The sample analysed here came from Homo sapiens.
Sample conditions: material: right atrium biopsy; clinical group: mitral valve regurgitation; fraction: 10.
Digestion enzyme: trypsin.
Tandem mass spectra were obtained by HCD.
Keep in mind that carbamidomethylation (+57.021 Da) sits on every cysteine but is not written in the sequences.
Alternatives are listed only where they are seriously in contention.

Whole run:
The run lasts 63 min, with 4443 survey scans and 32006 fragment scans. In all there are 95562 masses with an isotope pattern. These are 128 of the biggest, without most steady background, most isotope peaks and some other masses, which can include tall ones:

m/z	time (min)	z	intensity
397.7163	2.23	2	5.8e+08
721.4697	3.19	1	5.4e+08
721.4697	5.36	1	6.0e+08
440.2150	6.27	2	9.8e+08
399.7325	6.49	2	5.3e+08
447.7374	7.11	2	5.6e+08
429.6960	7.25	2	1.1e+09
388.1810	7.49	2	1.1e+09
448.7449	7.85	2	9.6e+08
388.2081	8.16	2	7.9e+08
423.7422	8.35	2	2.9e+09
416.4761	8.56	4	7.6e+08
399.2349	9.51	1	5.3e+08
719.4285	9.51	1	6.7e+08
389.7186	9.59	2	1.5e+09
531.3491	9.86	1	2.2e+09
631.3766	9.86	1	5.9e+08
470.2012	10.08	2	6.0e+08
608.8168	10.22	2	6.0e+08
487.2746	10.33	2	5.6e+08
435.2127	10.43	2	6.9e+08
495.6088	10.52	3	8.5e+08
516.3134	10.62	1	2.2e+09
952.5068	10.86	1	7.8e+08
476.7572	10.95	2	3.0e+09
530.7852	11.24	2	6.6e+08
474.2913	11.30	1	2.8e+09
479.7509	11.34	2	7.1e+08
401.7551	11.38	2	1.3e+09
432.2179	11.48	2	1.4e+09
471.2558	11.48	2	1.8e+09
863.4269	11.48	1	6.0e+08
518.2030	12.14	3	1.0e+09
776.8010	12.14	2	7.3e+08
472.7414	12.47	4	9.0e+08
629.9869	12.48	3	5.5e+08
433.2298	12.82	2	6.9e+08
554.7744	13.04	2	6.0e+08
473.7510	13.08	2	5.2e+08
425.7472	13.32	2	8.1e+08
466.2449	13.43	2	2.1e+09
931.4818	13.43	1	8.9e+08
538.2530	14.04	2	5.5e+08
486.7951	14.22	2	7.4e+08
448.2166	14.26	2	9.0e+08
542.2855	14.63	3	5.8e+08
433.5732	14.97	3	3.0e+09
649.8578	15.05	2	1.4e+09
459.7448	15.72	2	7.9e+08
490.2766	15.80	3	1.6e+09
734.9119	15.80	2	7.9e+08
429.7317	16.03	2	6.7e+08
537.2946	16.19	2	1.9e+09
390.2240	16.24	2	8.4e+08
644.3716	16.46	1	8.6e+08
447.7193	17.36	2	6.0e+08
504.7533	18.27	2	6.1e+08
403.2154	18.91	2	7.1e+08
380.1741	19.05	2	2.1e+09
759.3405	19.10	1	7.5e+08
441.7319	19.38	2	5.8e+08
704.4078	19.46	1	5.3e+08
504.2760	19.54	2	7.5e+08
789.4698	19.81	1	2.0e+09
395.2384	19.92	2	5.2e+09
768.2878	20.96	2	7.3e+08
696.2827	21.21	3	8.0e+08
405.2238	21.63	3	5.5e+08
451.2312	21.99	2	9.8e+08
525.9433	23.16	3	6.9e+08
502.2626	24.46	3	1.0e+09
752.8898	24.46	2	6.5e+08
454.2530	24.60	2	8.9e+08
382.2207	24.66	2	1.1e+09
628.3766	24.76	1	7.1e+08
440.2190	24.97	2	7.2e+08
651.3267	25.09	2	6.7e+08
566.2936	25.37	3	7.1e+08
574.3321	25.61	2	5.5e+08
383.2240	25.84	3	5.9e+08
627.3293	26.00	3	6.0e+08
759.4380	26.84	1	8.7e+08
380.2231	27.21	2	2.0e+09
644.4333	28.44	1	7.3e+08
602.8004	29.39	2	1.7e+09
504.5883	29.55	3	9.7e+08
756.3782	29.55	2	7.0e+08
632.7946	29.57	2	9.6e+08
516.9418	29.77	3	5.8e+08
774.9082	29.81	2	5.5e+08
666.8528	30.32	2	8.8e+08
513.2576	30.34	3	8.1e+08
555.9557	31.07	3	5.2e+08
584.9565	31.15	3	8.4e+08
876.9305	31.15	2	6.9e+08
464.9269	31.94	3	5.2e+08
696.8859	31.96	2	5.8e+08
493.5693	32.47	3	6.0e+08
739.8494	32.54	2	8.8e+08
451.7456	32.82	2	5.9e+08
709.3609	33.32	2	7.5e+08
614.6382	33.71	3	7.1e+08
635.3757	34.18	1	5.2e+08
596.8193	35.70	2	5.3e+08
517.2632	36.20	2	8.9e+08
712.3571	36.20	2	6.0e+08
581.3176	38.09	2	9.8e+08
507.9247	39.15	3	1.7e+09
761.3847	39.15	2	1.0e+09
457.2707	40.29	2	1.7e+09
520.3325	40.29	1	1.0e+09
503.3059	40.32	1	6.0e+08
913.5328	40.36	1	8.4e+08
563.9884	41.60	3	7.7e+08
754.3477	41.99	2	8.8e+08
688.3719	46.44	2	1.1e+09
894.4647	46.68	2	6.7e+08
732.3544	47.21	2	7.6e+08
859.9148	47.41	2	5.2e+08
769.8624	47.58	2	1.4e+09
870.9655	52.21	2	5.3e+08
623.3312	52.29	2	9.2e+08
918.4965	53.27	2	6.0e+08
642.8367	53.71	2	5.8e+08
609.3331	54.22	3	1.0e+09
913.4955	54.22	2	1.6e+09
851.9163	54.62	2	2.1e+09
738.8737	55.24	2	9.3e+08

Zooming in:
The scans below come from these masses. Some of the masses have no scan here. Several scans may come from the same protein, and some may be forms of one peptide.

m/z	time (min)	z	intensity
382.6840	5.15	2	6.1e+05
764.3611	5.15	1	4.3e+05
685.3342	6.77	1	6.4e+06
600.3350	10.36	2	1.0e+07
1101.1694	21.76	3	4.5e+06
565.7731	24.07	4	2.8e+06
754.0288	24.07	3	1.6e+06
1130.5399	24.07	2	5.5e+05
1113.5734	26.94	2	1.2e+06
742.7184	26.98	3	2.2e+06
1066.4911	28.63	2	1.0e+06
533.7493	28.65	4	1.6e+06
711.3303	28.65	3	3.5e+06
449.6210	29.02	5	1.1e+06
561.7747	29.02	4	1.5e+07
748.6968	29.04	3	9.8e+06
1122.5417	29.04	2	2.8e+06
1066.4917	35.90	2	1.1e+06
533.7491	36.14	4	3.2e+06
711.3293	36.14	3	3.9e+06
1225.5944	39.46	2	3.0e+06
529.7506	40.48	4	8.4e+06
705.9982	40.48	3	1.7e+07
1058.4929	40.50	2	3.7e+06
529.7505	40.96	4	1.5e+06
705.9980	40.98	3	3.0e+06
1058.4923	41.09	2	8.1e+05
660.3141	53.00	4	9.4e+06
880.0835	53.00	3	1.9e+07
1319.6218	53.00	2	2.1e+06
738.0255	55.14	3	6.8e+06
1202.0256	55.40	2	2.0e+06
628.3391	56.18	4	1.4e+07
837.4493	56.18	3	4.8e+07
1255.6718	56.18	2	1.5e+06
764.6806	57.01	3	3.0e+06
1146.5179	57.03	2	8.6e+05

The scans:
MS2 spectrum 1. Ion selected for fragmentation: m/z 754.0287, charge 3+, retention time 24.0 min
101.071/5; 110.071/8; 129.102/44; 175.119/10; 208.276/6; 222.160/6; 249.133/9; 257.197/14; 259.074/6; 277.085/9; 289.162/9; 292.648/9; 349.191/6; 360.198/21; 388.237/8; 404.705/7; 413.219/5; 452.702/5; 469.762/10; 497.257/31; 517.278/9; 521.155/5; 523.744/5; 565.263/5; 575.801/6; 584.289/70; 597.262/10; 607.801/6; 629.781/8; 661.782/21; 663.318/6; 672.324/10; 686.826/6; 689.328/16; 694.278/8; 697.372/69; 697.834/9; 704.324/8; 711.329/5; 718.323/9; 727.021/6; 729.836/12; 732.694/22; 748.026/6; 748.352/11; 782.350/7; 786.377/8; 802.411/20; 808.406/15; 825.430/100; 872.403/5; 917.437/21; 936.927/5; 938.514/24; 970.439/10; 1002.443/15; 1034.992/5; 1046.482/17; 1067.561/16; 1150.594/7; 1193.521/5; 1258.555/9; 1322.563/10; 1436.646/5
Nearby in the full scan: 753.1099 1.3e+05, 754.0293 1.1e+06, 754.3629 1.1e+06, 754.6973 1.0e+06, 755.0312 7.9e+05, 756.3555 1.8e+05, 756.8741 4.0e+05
Ions assigned: imm. Q at 101.071 | imm. H at 110.071 | b2^2 at 129.102 | y1 at 175.119 | y4^2 at 249.133 | b2 at 257.197 | int(EM[+15.9949]-18) at 259.074 | int(EM[+15.9949]) at 277.085 | y2 at 289.162 | y5^2 at 292.648 | y6^2 at 349.191 | y3 at 360.198 | b3 at 388.237 | y7-17^2 at 404.705 | y7^2 at 413.219 | y8^2 at 469.762 | y4 at 497.257 | b4 at 517.278 | int(N[+0.9840]EM[+15.9949]E) at 521.155 | b9^2 at 523.744 | y10-64^2 at 575.801 | y5 at 584.289 | b10^2 at 597.262 | y10^2 at 607.801 | b11^2 at 661.782 | y11-18^2 at 663.318 | y11^2 at 672.324 | b6 at 689.328 | y6 at 697.372 | y12-64^2 at 697.834 | y18^3 at 711.329 | b12^2 at 718.323 | y12^2 at 729.836 | precursor-64^3 at 732.694 | precursor-18^3 at 748.026 | precursor-17^3 at 748.352 | b13^2 at 782.350 | y13^2 at 786.377 | b7 at 802.411 | y7-17 at 808.406 | y7 at 825.430 | y15^2 at 872.403 | b8 at 917.437 | y16^2 at 936.927 | y8 at 938.514 | y17-64^2 at 970.439 | y17^2 at 1002.443 | b9 at 1046.482 | y9 at 1067.561 | y10-64 at 1150.594 | b10 at 1193.521 | b11-64 at 1258.555 | b11 at 1322.563
Match: KKMEGDLN[+0.9840]EM[+15.9949]EIQLSHANR, near certain

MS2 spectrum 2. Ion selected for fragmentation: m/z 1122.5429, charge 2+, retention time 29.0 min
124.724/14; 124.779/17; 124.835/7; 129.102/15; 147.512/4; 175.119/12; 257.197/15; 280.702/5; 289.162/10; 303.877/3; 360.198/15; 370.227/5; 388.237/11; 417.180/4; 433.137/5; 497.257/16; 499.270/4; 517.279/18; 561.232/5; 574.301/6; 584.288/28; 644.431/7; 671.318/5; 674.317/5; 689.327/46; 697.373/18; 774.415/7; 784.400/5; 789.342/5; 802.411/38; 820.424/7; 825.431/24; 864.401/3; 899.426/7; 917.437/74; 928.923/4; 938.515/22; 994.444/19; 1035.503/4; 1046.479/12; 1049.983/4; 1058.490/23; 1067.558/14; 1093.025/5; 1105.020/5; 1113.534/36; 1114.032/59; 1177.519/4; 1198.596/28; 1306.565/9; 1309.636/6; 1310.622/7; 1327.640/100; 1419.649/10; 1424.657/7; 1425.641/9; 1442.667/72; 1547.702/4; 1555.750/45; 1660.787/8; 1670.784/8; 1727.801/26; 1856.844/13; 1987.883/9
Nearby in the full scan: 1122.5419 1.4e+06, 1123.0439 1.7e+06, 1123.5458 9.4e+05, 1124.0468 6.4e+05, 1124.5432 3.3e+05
Relative to scan 1, this peptide measures about 15.99 Da lighter. The peaks in common include that scan's y2, y3, y4, y5, y6, y7, y8 and y9. Moved by the same mass, divided by the ion's charge: that scan's b10 to 1177.519, b11 to 1306.565, y15^2 to 864.401, y16^2 to 928.923, y17^2 to 994.444.
Ions assigned: y1 at 175.119 | b2 at 257.197 | y2 at 289.162 | y3 at 360.198 | b3-18 at 370.227 | b3 at 388.237 | int(MEGD) at 433.137 | y4 at 497.257 | b4-18 at 499.270 | b4 at 517.279 | b5 at 574.301 | y5 at 584.288 | b6-18 at 671.318 | b6 at 689.327 | y6 at 697.373 | a7 at 774.415 | b7-18 at 784.400 | b7 at 802.411 | y7 at 825.431 | y15^2 at 864.401 | b8-18 at 899.426 | b8 at 917.437 | y16^2 at 928.923 | y8 at 938.515 | y17^2 at 994.444 | b9 at 1046.479 | y18-17^2 at 1049.983 | y18^2 at 1058.490 | y9 at 1067.558 | precursor-18^2 at 1113.534 | precursor-17^2 at 1114.032 | b10 at 1177.519 | y10 at 1198.596 | b11 at 1306.565 | y11-18 at 1309.636 | y11-17 at 1310.622 | y11 at 1327.640 | b12 at 1419.649 | y12-18 at 1424.657 | y12-17 at 1425.641 | y12 at 1442.667 | b13 at 1547.702 | y13 at 1555.750 | b14 at 1660.787 | y14 at 1670.784 | y15 at 1727.801 | y16 at 1856.844 | y17 at 1987.883
Match: KKMEGDLN[+0.9840]EMEIQLSHANR, near certain

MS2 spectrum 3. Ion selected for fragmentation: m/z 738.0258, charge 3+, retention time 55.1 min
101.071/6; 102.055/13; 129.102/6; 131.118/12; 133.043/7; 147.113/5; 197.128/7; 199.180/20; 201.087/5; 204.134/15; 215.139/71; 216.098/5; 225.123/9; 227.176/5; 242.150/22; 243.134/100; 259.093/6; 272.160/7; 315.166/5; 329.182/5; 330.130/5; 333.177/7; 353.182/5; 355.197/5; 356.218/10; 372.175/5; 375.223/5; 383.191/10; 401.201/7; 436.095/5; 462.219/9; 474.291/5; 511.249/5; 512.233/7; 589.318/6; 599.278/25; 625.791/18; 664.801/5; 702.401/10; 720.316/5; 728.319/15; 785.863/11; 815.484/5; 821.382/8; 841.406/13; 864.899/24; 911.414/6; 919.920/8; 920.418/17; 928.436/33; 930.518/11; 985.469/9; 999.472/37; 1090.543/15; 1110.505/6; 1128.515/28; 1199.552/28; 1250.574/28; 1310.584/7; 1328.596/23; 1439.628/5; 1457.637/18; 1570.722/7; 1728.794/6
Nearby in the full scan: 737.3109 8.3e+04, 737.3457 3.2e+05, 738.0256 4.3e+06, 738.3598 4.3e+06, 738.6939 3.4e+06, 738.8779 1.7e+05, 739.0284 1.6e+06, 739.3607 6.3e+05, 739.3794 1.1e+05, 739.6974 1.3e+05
Ions assigned: imm. Q at 101.071 | imm. E at 102.055 | y1-18 at 129.102 | y1 at 147.113 | int(EA) at 201.087 | y2 at 204.134 | a2 at 215.139 | int(QS) at 216.098 | b2-18 at 225.123 | int(LQ) at 242.150 | b2 at 243.134 | int(EE) at 259.093 | int(SAL) at 272.160 | y3-18 at 315.166 | int(LQS) at 329.182 | int(EEA) at 330.130 | y3 at 333.177 | b3 at 356.218 | int(LEE) at 372.175 | int(SALE) at 401.201 | y4 at 462.219 | y5 at 599.278 | y12^2 at 664.801 | y13-18^2 at 720.316 | y6 at 728.319 | y14^2 at 785.863 | y15^2 at 821.382 | y7 at 841.406 | y16^2 at 864.899 | y8-17 at 911.414 | y17-18^2 at 919.920 | y17-17^2 at 920.418 | y8 at 928.436 | y18^2 at 985.469 | y9 at 999.472 | y10-18 at 1110.505 | y10 at 1128.515 | y11 at 1199.552 | y12-18 at 1310.584 | y12 at 1328.596 | y13-18 at 1439.628 | y13 at 1457.637 | y14 at 1570.722 | y16 at 1728.794
Match: LELQSALEEAEASLEHEEGK, near certain
Likely also present: LICCDILDVLDK [z=2] - b2 at 227.176 | y3 at 375.223 | y4 at 474.291 | y5 at 589.318 | y6 at 702.401 | y7 at 815.484 | y8 at 930.518 | y9 at 1090.543 | y10 at 1250.574

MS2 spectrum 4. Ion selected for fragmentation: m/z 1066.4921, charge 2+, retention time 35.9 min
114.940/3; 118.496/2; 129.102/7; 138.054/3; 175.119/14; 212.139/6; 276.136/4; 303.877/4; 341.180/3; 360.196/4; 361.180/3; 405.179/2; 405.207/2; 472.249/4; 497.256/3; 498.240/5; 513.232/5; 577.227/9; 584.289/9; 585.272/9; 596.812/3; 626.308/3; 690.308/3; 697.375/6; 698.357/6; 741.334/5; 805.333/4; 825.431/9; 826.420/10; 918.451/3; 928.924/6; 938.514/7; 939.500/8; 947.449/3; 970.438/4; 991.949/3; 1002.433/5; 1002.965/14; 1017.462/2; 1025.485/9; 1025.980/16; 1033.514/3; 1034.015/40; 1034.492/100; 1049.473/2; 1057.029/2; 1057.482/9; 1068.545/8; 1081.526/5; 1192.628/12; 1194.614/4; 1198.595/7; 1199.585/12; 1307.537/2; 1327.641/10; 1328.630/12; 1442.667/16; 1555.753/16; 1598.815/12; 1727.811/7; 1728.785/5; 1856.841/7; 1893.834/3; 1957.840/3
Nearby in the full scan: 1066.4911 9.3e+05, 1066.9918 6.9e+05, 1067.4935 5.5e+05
Compared with scan 1, this peptide measures about 128.09 Da lighter. Shared peaks include that scan's y1, y3, y4, y5, y6, y7, y8 and y17^2.
Ions assigned: y1 at 175.119 | b2-64 at 212.139 | b2 at 276.136 | b3-64 at 341.180 | y3 at 360.196 | b3 at 405.179 | y4 at 497.256 | b5-64 at 513.232 | b5 at 577.227 | y5 at 584.289 | b6-64 at 626.308 | b6 at 690.308 | y6 at 697.375 | b7-64 at 741.334 | b7 at 805.333 | y7 at 825.431 | y16^2 at 928.924 | y8 at 938.514 | b17-18^2 at 970.438 | y17^2 at 1002.433 | precursor-64^2 at 1034.492 | precursor-18^2 at 1057.482 | y10 at 1198.595 | b11 at 1307.537 | y11 at 1327.641 | y12 at 1442.667 | y13 at 1555.753 | y15 at 1727.811 | y16 at 1856.841 | b17 at 1957.840
Match: KM[+15.9949]EGDLN[+0.9840]EMEIQLSHANR, toss-up; KM[+15.9949]EGDLNEMEIQLSHAN[+0.9840]R, long shot; KM[+15.9949]EGDLNEMEIQ[+0.9840]LSHANR, long shot

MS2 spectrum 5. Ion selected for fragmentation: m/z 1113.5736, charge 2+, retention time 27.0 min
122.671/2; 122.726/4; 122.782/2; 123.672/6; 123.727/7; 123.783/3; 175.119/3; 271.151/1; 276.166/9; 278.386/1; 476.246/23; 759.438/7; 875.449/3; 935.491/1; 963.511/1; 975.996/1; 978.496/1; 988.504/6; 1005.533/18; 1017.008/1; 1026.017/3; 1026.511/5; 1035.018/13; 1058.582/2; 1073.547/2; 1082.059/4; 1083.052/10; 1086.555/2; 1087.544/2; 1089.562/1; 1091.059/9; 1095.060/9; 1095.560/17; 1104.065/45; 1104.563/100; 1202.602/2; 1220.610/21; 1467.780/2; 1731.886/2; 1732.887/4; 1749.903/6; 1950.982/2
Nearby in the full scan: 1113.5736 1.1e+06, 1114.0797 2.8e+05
Ions assigned: y1 at 175.119 | b2 at 271.151 | y2 at 276.166 | y4 at 476.246 | b15^2 at 875.449 | b8-17 at 988.504 | b8 at 1005.533 | b18-18^2 at 1017.008 | b18^2 at 1026.017 | y18-17^2 at 1026.511 | y18^2 at 1035.018 | precursor-18^2 at 1104.065 | precursor-17^2 at 1104.563 | y11-18 at 1202.602 | y11 at 1220.610 | b15-18 at 1731.886 | b15-18+i at 1732.887 | b15 at 1749.903
Match: RNHQRVVDSLQTSLDAETR selected as M+1, very likely

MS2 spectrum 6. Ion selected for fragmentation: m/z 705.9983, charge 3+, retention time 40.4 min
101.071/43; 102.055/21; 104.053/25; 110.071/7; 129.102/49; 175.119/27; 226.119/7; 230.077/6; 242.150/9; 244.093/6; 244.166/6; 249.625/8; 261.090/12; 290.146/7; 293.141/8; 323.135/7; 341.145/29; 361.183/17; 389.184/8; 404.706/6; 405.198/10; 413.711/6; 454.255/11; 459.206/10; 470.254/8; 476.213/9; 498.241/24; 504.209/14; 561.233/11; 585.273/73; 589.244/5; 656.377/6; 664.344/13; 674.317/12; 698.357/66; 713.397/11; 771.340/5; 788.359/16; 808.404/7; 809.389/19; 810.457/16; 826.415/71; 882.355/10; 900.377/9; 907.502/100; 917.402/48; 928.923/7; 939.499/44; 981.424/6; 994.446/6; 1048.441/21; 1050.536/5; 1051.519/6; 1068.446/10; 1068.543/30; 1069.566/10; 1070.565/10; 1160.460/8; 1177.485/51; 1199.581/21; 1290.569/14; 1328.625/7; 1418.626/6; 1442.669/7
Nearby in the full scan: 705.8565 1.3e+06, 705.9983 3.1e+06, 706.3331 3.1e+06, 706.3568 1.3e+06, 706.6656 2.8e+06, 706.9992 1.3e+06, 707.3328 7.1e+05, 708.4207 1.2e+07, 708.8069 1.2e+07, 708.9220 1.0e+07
Against scan 2, this peptide measures about 128.10 Da lighter. Recurring here: that scan's y1, y12, y16^2 and y17^2. Shifted by that mass: that scan's b4 to 389.184 (b3 here), b6 to 561.233 (b5 here), b7 to 674.317 (b6 here).
Ions assigned: imm. Q at 101.071 | imm. E at 102.055 | imm. M at 104.053 | imm. H at 110.071 | y1 at 175.119 | int(IQ) at 242.150 | int(NE) at 244.093 | y4^2 at 249.625 | int(ME) at 261.090 | y2 at 290.146 | y5^2 at 293.141 | y3 at 361.183 | b3 at 389.184 | y7-18^2 at 404.706 | y7-17^2 at 405.198 | y7^2 at 413.711 | b8^2 at 459.206 | y8^2 at 470.254 | y4 at 498.241 | b5 at 561.233 | y5 at 585.273 | b10^2 at 589.244 | b6 at 674.317 | y6 at 698.357 | b7-17 at 771.340 | b7 at 788.359 | y7-18 at 808.404 | y7-17 at 809.389 | y7 at 826.415 | b8-17 at 900.377 | b8 at 917.402 | y16^2 at 928.923 | y8 at 939.499 | y17^2 at 994.446 | b9 at 1048.441 | y9-18 at 1050.536 | y9-17 at 1051.519 | y9 at 1068.543 | b10-17 at 1160.460 | b10 at 1177.485 | y10 at 1199.581 | b11 at 1290.569 | y11 at 1328.625 | b12 at 1418.626 | y12 at 1442.669
Match: KMEGDLNEMEIQLSHAN[+0.9840]R, near certain

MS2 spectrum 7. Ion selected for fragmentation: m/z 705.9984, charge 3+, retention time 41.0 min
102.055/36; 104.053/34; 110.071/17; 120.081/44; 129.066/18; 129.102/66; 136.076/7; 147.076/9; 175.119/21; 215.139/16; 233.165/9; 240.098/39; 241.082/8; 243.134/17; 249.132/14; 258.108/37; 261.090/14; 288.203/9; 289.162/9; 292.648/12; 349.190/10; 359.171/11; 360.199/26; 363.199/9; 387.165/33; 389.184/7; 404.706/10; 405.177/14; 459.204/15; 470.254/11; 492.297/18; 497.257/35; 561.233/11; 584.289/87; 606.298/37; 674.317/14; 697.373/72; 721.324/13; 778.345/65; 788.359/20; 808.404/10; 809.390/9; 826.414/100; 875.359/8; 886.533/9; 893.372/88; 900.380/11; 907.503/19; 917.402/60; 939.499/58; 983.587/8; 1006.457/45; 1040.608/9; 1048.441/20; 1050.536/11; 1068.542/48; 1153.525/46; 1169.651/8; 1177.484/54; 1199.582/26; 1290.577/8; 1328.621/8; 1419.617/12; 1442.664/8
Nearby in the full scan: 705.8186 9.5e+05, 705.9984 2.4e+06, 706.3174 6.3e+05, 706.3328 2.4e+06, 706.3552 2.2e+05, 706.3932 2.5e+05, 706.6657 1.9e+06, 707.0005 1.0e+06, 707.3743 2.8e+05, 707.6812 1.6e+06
The same precursor as scan 6. A modification may sit on another residue here, which would move the fragments between the two sites. The peaks in common include that scan's y1, y7, y8, y8^2, y9, y10, y11 and y12.
Ions assigned: imm. E at 102.055 | imm. M at 104.053 | imm. H at 110.071 | y1 at 175.119 | int(EI-28) at 215.139 | int(EI) at 243.134 | y4^2 at 249.132 | int(ME) at 261.090 | y2 at 289.162 | y5^2 at 292.648 | y6^2 at 349.190 | y3 at 360.199 | b3 at 389.184 | y7-18^2 at 404.706 | b8^2 at 459.204 | y8^2 at 470.254 | y4 at 497.257 | b5 at 561.233 | y5 at 584.289 | b6 at 674.317 | y6 at 697.373 | b7 at 788.359 | y7-18 at 808.404 | y7-17 at 809.390 | y7 at 826.414 | b8-17 at 900.380 | b8 at 917.402 | y8 at 939.499 | b9 at 1048.441 | y9-18 at 1050.536 | y9 at 1068.542 | b10 at 1177.484 | y10 at 1199.582 | b11 at 1290.577 | y11 at 1328.621 | b12 at 1419.617 | y12 at 1442.664
Match: KMEGDLNEMEIQ[+0.9840]LSHANR, near certain

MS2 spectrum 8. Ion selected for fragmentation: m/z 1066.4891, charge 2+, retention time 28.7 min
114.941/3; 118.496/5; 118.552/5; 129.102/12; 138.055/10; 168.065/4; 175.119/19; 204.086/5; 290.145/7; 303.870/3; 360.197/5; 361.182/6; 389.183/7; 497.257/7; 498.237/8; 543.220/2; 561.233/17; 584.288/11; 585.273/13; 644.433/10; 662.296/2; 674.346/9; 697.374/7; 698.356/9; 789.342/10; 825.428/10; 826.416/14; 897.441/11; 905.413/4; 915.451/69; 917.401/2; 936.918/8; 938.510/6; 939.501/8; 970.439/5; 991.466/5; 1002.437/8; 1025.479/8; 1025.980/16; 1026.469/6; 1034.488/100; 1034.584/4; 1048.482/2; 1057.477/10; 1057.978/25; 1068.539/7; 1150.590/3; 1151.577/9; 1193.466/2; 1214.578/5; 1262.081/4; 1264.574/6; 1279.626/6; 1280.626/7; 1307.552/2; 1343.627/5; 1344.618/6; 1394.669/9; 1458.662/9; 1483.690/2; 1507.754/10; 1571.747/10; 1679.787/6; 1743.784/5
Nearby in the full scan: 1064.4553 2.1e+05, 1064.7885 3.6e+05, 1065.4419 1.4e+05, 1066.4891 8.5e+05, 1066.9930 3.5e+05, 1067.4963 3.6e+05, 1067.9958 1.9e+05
Against scan 7, this peptide measures about 15.99 Da heavier. Shared peaks include that scan's b3, b5, b8, y1, y7, y8 and y9. Shifted by that mass: scan 7's b10 to 1193.466, y11 to 1344.618, y12 to 1458.662.
Ions assigned: y1 at 175.119 | y2 at 290.145 | y3 at 361.182 | b3 at 389.183 | y4 at 498.237 | b5-18 at 543.220 | b5 at 561.233 | y5 at 585.273 | y6 at 698.356 | y7 at 826.416 | b8 at 917.401 | y16^2 at 936.918 | y8 at 939.501 | b17-18^2 at 970.439 | y17^2 at 1002.437 | precursor-64^2 at 1034.488 | precursor-18^2 at 1057.477 | precursor-17^2 at 1057.978 | y9 at 1068.539 | y10-64 at 1151.577 | b10 at 1193.466 | y11-64 at 1280.626 | y11 at 1344.618 | y12-64 at 1394.669 | y12 at 1458.662 | y13-64 at 1507.754 | y13 at 1571.747 | y15-64 at 1679.787 | y15 at 1743.784
Match: KMEGDLNEM[+15.9949]EIQLSHAN[+0.9840]R, very likely

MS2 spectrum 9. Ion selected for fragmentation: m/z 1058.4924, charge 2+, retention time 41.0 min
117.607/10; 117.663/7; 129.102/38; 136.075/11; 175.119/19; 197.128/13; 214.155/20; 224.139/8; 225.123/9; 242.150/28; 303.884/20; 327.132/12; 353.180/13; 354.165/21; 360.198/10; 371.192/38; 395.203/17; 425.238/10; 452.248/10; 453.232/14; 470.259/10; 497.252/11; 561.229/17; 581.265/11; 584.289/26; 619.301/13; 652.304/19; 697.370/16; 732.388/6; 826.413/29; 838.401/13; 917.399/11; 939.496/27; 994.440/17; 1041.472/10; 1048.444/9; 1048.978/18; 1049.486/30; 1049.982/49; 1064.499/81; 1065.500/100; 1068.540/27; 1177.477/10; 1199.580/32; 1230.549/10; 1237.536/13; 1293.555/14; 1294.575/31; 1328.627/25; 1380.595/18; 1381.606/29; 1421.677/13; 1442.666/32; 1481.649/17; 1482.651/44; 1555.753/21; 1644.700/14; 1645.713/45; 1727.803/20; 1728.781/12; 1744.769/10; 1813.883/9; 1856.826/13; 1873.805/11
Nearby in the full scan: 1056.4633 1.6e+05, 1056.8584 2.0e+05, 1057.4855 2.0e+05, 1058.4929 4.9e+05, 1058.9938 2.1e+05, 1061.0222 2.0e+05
The same neutral mass as scan 6, in a different charge state. A modification may sit on another residue here, which would move the fragments between the two sites. Recurring here: that scan's y1, y7, y8, y9, y10, y11, y12 and y17^2.
Ions assigned: y1 at 175.119 | y3 at 360.198 | y4 at 497.252 | b5 at 561.229 | y5 at 584.289 | y6 at 697.370 | y7 at 826.413 | b8 at 917.399 | y8 at 939.496 | y17^2 at 994.440 | b9 at 1048.444 | precursor-18^2 at 1049.486 | precursor-17^2 at 1049.982 | y9 at 1068.540 | b10 at 1177.477 | y10 at 1199.580 | y11 at 1328.627 | y12 at 1442.666 | y13 at 1555.753 | y15 at 1727.803 | y16 at 1856.826
Match: KMEGDLNEMEIQ[+0.9840]LSHANR, near certain

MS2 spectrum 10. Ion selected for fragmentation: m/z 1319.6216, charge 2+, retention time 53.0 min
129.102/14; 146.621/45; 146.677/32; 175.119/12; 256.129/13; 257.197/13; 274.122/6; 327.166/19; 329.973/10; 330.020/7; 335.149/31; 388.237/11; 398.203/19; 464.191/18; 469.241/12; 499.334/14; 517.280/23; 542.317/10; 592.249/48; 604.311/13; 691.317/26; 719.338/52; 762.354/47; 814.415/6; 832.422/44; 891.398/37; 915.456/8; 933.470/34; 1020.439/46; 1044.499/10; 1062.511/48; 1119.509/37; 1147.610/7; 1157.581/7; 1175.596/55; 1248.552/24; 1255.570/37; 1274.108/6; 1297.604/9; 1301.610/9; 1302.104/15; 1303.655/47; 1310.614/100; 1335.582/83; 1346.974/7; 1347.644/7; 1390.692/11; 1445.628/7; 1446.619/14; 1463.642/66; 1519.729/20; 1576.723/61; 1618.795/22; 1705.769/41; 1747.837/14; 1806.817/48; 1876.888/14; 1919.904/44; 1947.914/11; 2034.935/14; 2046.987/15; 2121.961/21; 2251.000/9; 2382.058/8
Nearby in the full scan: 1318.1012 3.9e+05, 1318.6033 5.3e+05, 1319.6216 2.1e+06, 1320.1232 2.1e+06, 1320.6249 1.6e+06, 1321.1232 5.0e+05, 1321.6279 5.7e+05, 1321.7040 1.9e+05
Ions assigned: y1 at 175.119 | b2 at 257.197 | y2 at 335.149 | b3 at 388.237 | y3 at 464.191 | b4 at 517.280 | y4 at 592.249 | b5 at 604.311 | y5 at 691.317 | b6 at 719.338 | y6 at 762.354 | b7-18 at 814.415 | b7 at 832.422 | y7 at 891.398 | b8-18 at 915.456 | b8 at 933.470 | y8 at 1020.439 | b9-18 at 1044.499 | b9 at 1062.511 | y9 at 1119.509 | b10-18 at 1157.581 | b10 at 1175.596 | y10 at 1248.552 | y21^2 at 1255.570 | b11 at 1303.655 | precursor-18^2 at 1310.614 | y11 at 1335.582 | b12 at 1390.692 | y12-18 at 1445.628 | y12-17 at 1446.619 | y12 at 1463.642 | b13 at 1519.729 | y13 at 1576.723 | b14 at 1618.795 | y14 at 1705.769 | b15 at 1747.837 | y15 at 1806.817 | b16 at 1876.888 | y16 at 1919.904 | b17 at 1947.914 | y17 at 2034.935 | b18 at 2046.987 | y18 at 2121.961 | y19 at 2251.000 | y20 at 2382.058
Match: KKMESDLTQ[+0.9840]LQSEVEEAVQECR, near certain

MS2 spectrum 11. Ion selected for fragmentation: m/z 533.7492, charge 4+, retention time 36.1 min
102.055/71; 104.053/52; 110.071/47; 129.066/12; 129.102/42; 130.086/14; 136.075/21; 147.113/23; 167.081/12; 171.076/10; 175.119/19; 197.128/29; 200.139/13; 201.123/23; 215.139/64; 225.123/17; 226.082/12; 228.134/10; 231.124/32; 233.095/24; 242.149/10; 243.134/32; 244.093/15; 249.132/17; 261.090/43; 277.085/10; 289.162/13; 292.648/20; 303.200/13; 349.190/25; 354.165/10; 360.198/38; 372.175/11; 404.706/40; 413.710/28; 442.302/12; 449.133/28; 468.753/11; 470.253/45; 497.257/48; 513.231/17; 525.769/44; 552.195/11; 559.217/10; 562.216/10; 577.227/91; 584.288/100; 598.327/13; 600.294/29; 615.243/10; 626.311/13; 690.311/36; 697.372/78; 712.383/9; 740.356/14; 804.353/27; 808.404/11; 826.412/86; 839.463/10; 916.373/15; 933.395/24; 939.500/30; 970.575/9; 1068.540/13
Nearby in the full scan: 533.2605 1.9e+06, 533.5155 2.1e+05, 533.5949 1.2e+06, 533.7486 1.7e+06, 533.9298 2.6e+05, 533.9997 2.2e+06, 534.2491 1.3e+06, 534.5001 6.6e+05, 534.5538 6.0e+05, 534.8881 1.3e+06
The same neutral mass as scan 8, at another charge, but 7 min later. A modification may sit on another residue here, which would move the fragments between the two sites. Recurring here: scan 8's y1, y7, y8 and y9.
Ions assigned: imm. E at 102.055 | imm. M at 104.053 | imm. H at 110.071 | y1 at 175.119 | int(LN-28) at 200.139 | int(LS) at 201.123 | int(EI-28) at 215.139 | int(EI-18) at 225.123 | int(NE-18) at 226.082 | int(LN) at 228.134 | int(EM-28) at 233.095 | int(EI) at 243.134 | int(NE) at 244.093 | y4^2 at 249.132 | int(EM) at 261.090 | int(M[+15.9949]E) at 277.085 | y2 at 289.162 | y5^2 at 292.648 | y6^2 at 349.190 | int(EIQ[+0.9840]-18) at 354.165 | y3 at 360.198 | int(EIQ[+0.9840]) at 372.175 | y7-18^2 at 404.706 | y7^2 at 413.710 | int(M[+15.9949]EGD) at 449.133 | y8^2 at 470.253 | y4 at 497.257 | b5-64 at 513.231 | y9-18^2 at 525.769 | b5-18 at 559.217 | b5 at 577.227 | y5 at 584.288 | y10^2 at 600.294 | b6-64 at 626.311 | b6 at 690.311 | y6 at 697.372 | b7-64 at 740.356 | b7 at 804.353 | y7-18 at 808.404 | y7 at 826.412 | b8-17 at 916.373 | b8 at 933.395 | y8 at 939.500 | y9 at 1068.540
Match: KM[+15.9949]EGDLNEMEIQ[+0.9840]LSHANR, near certain

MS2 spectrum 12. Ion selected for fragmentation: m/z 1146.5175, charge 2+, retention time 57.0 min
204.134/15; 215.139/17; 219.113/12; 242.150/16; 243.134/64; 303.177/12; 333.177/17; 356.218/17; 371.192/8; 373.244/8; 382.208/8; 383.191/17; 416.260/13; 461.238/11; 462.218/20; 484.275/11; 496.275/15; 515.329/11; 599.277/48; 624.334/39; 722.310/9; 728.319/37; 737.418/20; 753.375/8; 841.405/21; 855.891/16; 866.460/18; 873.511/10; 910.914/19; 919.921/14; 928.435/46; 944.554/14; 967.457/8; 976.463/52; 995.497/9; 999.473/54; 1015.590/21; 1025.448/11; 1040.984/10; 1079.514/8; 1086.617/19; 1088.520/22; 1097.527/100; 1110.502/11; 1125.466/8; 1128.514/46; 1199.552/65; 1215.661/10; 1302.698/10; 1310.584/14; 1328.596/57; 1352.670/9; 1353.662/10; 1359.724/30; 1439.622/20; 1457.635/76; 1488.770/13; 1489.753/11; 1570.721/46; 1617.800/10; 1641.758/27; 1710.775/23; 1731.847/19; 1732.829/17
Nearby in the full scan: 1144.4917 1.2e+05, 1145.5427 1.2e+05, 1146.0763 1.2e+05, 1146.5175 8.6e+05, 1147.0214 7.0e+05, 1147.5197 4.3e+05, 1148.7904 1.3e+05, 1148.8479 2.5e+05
Compared with scan 3, the neutral mass is about 79.96 Da heavier. Shared peaks include scan 3's y7, y8, y9, y10, y11, y12, y13 and y14. Shifted by that mass, divided by the ion's charge: that scan's y18^2 to 1025.448.
Ions assigned: y2 at 204.134 | a2 at 215.139 | int(LQ) at 242.150 | b2 at 243.134 | y3 at 333.177 | b3 at 356.218 | int(ELQ) at 371.192 | y4 at 462.218 | b4 at 484.275 | y5 at 599.277 | b6-98 at 624.334 | b6 at 722.310 | y6 at 728.319 | b7-98 at 737.418 | y7 at 841.405 | y16-98^2 at 855.891 | b8-98 at 866.460 | y17-98^2 at 919.921 | y8 at 928.435 | y18-98^2 at 976.463 | b9-98 at 995.497 | y9 at 999.473 | y18^2 at 1025.448 | y19-98^2 at 1040.984 | precursor-98^2 at 1097.527 | y10-18 at 1110.502 | y10 at 1128.514 | y11 at 1199.552 | y12-18 at 1310.584 | y12 at 1328.596 | b13-98 at 1353.662 | y13-18 at 1439.622 | y13 at 1457.635 | y14 at 1570.721 | y15 at 1641.758 | y16-98 at 1710.775 | b16-98 at 1732.829
Match: LELQS[+79.9663]ALEEAEASLEHEEGK, near certain

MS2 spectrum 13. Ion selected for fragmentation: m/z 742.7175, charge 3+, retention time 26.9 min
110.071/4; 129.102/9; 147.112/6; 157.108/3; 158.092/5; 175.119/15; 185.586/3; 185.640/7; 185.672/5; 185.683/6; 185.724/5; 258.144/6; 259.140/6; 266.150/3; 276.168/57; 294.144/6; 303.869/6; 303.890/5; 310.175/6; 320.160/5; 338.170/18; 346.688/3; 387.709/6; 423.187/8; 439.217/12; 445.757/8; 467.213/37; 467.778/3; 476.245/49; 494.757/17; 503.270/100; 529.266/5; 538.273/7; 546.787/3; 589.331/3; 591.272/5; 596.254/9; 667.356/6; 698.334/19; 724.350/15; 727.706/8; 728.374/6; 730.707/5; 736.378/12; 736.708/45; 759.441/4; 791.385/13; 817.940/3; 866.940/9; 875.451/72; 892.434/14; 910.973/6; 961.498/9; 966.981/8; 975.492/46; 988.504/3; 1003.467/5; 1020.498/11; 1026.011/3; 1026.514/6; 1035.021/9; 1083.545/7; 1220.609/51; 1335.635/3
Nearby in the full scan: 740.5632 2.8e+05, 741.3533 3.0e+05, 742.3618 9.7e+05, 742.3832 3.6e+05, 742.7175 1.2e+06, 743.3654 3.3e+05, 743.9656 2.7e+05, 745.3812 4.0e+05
Ions assigned: imm. H at 110.071 | y1-18 at 157.108 | y1-17 at 158.092 | y1 at 175.119 | y2-17 at 259.140 | y2 at 276.168 | b5^2 at 346.688 | b6-17^2 at 387.709 | b7^2 at 445.757 | y4 at 476.245 | b8-17^2 at 494.757 | b8^2 at 503.270 | b9-17^2 at 538.273 | b9^2 at 546.787 | y5 at 591.272 | b11^2 at 667.356 | precursor-18^3 at 736.378 | precursor-17^3 at 736.708 | y7 at 791.385 | b14^2 at 817.940 | b15-17^2 at 866.940 | b15^2 at 875.451 | y8 at 892.434 | b16^2 at 910.973 | b17-17^2 at 966.981 | b17^2 at 975.492 | b8-17 at 988.504 | y9-17 at 1003.467 | y9 at 1020.498 | b18^2 at 1026.011 | y18-17^2 at 1026.514 | y18^2 at 1035.021 | y11 at 1220.609 | y12 at 1335.635
Match: RNHQRVVDSLQTSLDAETR selected as M+1, near certain

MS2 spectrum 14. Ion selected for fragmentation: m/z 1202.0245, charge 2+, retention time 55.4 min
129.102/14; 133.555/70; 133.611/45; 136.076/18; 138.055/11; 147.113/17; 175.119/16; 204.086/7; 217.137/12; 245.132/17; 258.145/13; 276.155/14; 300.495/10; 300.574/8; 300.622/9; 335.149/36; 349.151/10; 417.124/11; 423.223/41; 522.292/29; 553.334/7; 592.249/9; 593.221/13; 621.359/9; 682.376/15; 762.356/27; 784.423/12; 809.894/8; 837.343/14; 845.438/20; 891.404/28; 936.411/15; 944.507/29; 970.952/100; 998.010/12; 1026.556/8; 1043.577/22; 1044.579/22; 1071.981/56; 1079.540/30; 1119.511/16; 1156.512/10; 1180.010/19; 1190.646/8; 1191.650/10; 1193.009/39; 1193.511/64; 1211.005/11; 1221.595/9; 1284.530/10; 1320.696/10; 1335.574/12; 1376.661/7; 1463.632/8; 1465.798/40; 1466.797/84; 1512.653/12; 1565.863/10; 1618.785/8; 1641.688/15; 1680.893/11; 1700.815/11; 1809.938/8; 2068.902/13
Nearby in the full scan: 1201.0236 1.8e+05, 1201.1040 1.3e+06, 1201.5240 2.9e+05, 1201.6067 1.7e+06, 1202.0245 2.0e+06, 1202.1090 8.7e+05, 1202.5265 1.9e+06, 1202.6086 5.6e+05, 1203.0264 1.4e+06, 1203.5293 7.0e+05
Ions assigned: y1 at 175.119 | y2 at 335.149 | y4 at 592.249 | y6 at 762.356 | y7 at 891.404 | y18^2 at 1071.981 | y9 at 1119.511 | precursor-18^2 at 1193.009 | precursor-17^2 at 1193.511 | b11 at 1284.530 | y11 at 1335.574 | y12 at 1463.632 | b13 at 1512.653 | b14 at 1641.688 | b18 at 2068.902
Match: MESDLTQLQSEVEEAVQECR with a sodium ion in place of a proton (+21.982 Da) (unlocalised), toss-up

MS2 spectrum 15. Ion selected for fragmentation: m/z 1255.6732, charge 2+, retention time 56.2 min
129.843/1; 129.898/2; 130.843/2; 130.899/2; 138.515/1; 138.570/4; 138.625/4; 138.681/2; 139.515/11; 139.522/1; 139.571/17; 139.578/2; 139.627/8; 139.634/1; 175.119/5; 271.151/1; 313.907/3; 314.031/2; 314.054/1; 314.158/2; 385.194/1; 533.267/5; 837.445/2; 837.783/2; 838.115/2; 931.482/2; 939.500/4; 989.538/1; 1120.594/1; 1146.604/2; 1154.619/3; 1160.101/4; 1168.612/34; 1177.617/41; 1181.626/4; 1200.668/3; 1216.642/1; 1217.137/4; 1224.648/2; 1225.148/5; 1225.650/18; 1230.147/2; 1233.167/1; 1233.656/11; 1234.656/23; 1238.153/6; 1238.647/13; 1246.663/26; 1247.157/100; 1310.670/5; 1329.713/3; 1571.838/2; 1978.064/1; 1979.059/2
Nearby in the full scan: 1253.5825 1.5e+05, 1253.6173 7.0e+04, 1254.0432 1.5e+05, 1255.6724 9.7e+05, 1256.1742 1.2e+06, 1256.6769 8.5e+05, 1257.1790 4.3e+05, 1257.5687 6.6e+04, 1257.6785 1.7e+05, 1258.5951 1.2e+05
Ions assigned: y1 at 175.119 | b2 at 271.151 | b3 at 385.194 | y4 at 533.267 | y8 at 931.482 | b8 at 939.500 | b17^2 at 989.538 | y19^2 at 1120.594 | b20-17^2 at 1160.101 | b20^2 at 1168.612 | y20^2 at 1177.617 | b10 at 1181.626 | y10 at 1200.668 | precursor-18^2 at 1246.663 | precursor-17^2 at 1247.157 | b11 at 1310.670 | y11 at 1329.713 | y13 at 1571.838 | b17 at 1978.064 | b17+i at 1979.059
Match: RNNLLQAELEELRAVVEQTER, very likely

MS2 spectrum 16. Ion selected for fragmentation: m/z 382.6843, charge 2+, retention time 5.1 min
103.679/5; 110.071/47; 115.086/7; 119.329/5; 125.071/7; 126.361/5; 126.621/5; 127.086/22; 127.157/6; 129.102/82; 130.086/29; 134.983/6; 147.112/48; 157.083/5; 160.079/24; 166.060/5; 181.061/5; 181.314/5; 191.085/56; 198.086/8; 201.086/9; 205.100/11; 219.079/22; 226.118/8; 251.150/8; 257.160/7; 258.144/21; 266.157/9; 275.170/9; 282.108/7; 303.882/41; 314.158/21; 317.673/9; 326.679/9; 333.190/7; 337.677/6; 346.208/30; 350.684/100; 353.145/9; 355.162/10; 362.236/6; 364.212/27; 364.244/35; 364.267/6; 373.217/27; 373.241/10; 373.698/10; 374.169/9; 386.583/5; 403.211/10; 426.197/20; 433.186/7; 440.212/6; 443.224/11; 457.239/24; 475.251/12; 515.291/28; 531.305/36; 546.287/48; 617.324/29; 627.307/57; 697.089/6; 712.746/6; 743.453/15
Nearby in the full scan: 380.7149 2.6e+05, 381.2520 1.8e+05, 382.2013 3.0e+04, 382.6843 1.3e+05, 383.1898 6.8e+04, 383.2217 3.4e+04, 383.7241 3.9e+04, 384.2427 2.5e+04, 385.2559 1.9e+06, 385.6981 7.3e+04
Ions assigned: y1-18 at 129.102 | y1-17 at 130.086 | y1 at 147.112 | a2 at 191.085 | b2 at 219.079 | b3-64 at 226.118 | y2-18 at 257.160 | y2-17 at 258.144 | y2 at 275.170 | y3 at 346.208 | precursor-64^2 at 350.684 | b4-64 at 355.162 | precursor-17^2 at 374.169 | b5-64 at 426.197 | y4-18 at 457.239 | y4 at 475.251 | y5 at 546.287 | y6 at 617.324
Match: M[+15.9949]AAEAQK, near certain

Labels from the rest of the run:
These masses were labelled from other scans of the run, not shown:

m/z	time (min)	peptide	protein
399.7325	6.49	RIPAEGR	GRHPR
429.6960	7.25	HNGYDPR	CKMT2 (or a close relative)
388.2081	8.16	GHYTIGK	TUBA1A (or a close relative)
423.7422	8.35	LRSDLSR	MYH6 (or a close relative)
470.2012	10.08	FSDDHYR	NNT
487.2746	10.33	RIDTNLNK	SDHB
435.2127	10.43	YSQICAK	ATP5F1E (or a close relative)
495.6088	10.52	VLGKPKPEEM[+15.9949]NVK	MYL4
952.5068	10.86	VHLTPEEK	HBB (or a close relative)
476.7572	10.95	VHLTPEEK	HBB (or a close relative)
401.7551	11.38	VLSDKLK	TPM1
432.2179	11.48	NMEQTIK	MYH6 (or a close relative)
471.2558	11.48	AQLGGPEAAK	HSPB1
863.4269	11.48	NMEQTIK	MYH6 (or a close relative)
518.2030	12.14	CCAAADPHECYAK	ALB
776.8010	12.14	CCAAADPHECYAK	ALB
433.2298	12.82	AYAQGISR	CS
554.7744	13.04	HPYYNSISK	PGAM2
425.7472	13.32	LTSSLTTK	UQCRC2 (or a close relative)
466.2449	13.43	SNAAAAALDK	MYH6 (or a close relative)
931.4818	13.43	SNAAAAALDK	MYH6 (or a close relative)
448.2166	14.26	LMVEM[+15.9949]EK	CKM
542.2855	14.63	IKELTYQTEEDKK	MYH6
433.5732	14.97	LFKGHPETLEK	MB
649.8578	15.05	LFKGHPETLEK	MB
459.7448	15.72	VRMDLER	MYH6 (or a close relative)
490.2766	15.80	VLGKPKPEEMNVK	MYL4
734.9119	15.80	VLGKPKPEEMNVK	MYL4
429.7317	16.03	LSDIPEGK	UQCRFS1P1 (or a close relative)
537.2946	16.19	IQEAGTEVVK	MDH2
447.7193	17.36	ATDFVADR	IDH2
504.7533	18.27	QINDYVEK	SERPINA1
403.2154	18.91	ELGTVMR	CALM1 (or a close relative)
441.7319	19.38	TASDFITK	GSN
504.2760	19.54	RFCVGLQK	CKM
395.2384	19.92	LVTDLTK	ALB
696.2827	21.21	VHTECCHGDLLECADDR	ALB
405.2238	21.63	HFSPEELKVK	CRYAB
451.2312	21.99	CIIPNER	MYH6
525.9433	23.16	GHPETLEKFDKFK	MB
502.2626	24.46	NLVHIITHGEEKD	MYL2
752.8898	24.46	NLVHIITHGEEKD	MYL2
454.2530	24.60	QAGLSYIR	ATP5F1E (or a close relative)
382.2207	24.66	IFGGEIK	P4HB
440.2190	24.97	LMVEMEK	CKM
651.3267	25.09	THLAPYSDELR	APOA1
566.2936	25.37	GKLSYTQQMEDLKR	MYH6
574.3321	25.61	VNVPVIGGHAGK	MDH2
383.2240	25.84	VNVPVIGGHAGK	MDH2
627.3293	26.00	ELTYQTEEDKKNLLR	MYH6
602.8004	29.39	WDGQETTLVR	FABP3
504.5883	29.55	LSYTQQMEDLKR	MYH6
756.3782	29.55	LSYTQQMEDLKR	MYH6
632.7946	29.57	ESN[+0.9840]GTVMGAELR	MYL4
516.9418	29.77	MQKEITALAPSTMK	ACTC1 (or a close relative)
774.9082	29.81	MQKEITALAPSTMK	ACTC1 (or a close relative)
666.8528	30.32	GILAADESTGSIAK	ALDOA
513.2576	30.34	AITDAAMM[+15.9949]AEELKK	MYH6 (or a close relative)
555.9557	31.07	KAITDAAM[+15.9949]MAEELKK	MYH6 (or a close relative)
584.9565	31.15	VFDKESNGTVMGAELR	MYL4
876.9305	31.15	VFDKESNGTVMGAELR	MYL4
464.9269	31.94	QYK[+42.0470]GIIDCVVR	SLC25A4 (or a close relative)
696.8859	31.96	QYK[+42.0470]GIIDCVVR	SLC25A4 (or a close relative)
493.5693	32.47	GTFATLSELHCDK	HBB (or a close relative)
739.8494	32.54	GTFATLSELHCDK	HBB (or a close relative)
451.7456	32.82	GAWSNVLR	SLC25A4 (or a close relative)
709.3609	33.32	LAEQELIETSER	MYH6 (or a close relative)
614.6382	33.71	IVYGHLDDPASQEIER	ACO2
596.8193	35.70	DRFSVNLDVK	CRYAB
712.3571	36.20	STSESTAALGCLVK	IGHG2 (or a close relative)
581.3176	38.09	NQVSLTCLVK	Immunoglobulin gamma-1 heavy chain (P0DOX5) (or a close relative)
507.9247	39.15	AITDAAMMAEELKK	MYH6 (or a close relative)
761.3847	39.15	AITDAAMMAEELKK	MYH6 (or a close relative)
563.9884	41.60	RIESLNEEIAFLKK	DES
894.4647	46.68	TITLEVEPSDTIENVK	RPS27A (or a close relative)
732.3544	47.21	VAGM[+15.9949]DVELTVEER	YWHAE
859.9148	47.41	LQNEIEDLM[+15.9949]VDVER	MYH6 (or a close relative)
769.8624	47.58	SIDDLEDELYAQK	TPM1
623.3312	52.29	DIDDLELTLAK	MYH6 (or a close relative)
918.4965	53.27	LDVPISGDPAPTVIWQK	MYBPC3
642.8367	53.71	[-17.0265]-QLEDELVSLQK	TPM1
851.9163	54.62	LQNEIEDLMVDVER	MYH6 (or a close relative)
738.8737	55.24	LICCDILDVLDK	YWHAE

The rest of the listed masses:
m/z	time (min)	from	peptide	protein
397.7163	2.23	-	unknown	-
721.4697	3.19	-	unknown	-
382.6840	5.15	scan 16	M[+15.9949]AAEAQK	MYH6 (or a close relative)
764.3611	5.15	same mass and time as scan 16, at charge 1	M[+15.9949]AAEAQK	MYH6 (or a close relative)
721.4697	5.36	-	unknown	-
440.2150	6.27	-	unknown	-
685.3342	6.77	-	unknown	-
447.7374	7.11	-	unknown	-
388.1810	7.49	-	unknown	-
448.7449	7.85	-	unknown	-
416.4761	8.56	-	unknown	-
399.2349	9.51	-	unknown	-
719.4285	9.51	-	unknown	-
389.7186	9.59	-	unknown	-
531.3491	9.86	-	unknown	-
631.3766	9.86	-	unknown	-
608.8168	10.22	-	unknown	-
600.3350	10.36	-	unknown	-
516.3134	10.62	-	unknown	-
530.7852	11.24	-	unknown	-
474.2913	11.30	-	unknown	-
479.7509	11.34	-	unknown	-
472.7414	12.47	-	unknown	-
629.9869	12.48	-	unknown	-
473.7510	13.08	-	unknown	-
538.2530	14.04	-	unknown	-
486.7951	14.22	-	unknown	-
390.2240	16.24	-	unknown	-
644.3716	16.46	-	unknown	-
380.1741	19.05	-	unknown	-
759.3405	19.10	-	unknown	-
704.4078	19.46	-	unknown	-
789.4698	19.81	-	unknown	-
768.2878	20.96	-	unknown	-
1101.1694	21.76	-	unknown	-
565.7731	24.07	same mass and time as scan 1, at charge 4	KKMEGDLN[+0.9840]EM[+15.9949]EIQLSHANR	MYH6 (or a close relative)
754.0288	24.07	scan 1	KKMEGDLN[+0.9840]EM[+15.9949]EIQLSHANR	MYH6 (or a close relative)
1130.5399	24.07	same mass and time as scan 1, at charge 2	KKMEGDLN[+0.9840]EM[+15.9949]EIQLSHANR	MYH6 (or a close relative)
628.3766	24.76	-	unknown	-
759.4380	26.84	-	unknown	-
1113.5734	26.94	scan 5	RNHQRVVDSLQTSLDAETR selected as M+1	MYH6
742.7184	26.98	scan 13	RNHQRVVDSLQTSLDAETR selected as M+1	MYH6
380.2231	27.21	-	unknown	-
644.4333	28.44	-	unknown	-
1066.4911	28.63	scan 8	KMEGDLNEM[+15.9949]EIQLSHAN[+0.9840]R	MYH6 (or a close relative)
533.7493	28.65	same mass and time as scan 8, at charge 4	KMEGDLNEM[+15.9949]EIQLSHAN[+0.9840]R	MYH6 (or a close relative)
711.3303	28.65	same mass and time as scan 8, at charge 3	KMEGDLNEM[+15.9949]EIQLSHAN[+0.9840]R	MYH6 (or a close relative)
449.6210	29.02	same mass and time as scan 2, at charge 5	KKMEGDLN[+0.9840]EMEIQLSHANR	MYH6 (or a close relative)
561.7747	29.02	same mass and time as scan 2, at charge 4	KKMEGDLN[+0.9840]EMEIQLSHANR	MYH6 (or a close relative)
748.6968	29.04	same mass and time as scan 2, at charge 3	KKMEGDLN[+0.9840]EMEIQLSHANR	MYH6 (or a close relative)
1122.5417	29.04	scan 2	KKMEGDLN[+0.9840]EMEIQLSHANR	MYH6 (or a close relative)
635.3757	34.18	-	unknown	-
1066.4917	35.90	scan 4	KM[+15.9949]EGDLN[+0.9840]EMEIQLSHANR (site uncertain)	MYH6 (or a close relative)
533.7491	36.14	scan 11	KM[+15.9949]EGDLNEMEIQ[+0.9840]LSHANR	MYH6 (or a close relative)
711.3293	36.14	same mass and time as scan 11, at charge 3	KM[+15.9949]EGDLNEMEIQ[+0.9840]LSHANR	MYH6 (or a close relative)
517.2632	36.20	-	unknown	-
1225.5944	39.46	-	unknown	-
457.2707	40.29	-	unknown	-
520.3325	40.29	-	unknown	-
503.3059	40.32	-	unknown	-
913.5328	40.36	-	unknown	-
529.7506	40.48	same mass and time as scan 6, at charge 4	KMEGDLNEMEIQLSHAN[+0.9840]R	MYH6 (or a close relative)
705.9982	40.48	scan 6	KMEGDLNEMEIQLSHAN[+0.9840]R	MYH6 (or a close relative)
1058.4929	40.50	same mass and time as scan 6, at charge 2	KMEGDLNEMEIQLSHAN[+0.9840]R	MYH6 (or a close relative)
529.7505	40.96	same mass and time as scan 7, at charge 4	KMEGDLNEMEIQ[+0.9840]LSHANR	MYH6 (or a close relative)
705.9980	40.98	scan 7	KMEGDLNEMEIQ[+0.9840]LSHANR	MYH6 (or a close relative)
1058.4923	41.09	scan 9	KMEGDLNEMEIQ[+0.9840]LSHANR	MYH6 (or a close relative)
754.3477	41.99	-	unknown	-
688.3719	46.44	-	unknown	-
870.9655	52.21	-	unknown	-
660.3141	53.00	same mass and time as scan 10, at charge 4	KKMESDLTQ[+0.9840]LQSEVEEAVQECR	MYH6
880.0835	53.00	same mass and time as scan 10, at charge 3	KKMESDLTQ[+0.9840]LQSEVEEAVQECR	MYH6
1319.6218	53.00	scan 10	KKMESDLTQ[+0.9840]LQSEVEEAVQECR	MYH6
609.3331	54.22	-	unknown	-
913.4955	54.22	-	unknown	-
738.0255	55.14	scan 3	LELQSALEEAEASLEHEEGK	MYH6
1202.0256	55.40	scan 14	MESDLTQLQSEVEEAVQECR + a sodium ion in place of a proton (+21.982 Da) (site open) (only a guess)	MYH6, if the peptide is right
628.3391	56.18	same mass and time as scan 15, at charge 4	RNNLLQAELEELRAVVEQTER	MYH6 (or a close relative)
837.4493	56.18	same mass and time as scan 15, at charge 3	RNNLLQAELEELRAVVEQTER	MYH6 (or a close relative)
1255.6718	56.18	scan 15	RNNLLQAELEELRAVVEQTER	MYH6 (or a close relative)
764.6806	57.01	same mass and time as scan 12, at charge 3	LELQS[+79.9663]ALEEAEASLEHEEGK	MYH6
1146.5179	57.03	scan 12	LELQS[+79.9663]ALEEAEASLEHEEGK	MYH6

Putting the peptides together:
- Scans 1, 2, 3, 4, 5, 6, 7, 8, 9, 10, 11, 12, 13, 15 and 16: 7 peptides of Myosin-6 (MYH6, P13533). These scans cover residues 1540-1559, 1590-1608, 1618-1643, 1679-1699 and 1730-1751 of its 1939 residues. 4 of the peptides could also come from a close relative. Scan 14 may belong here too.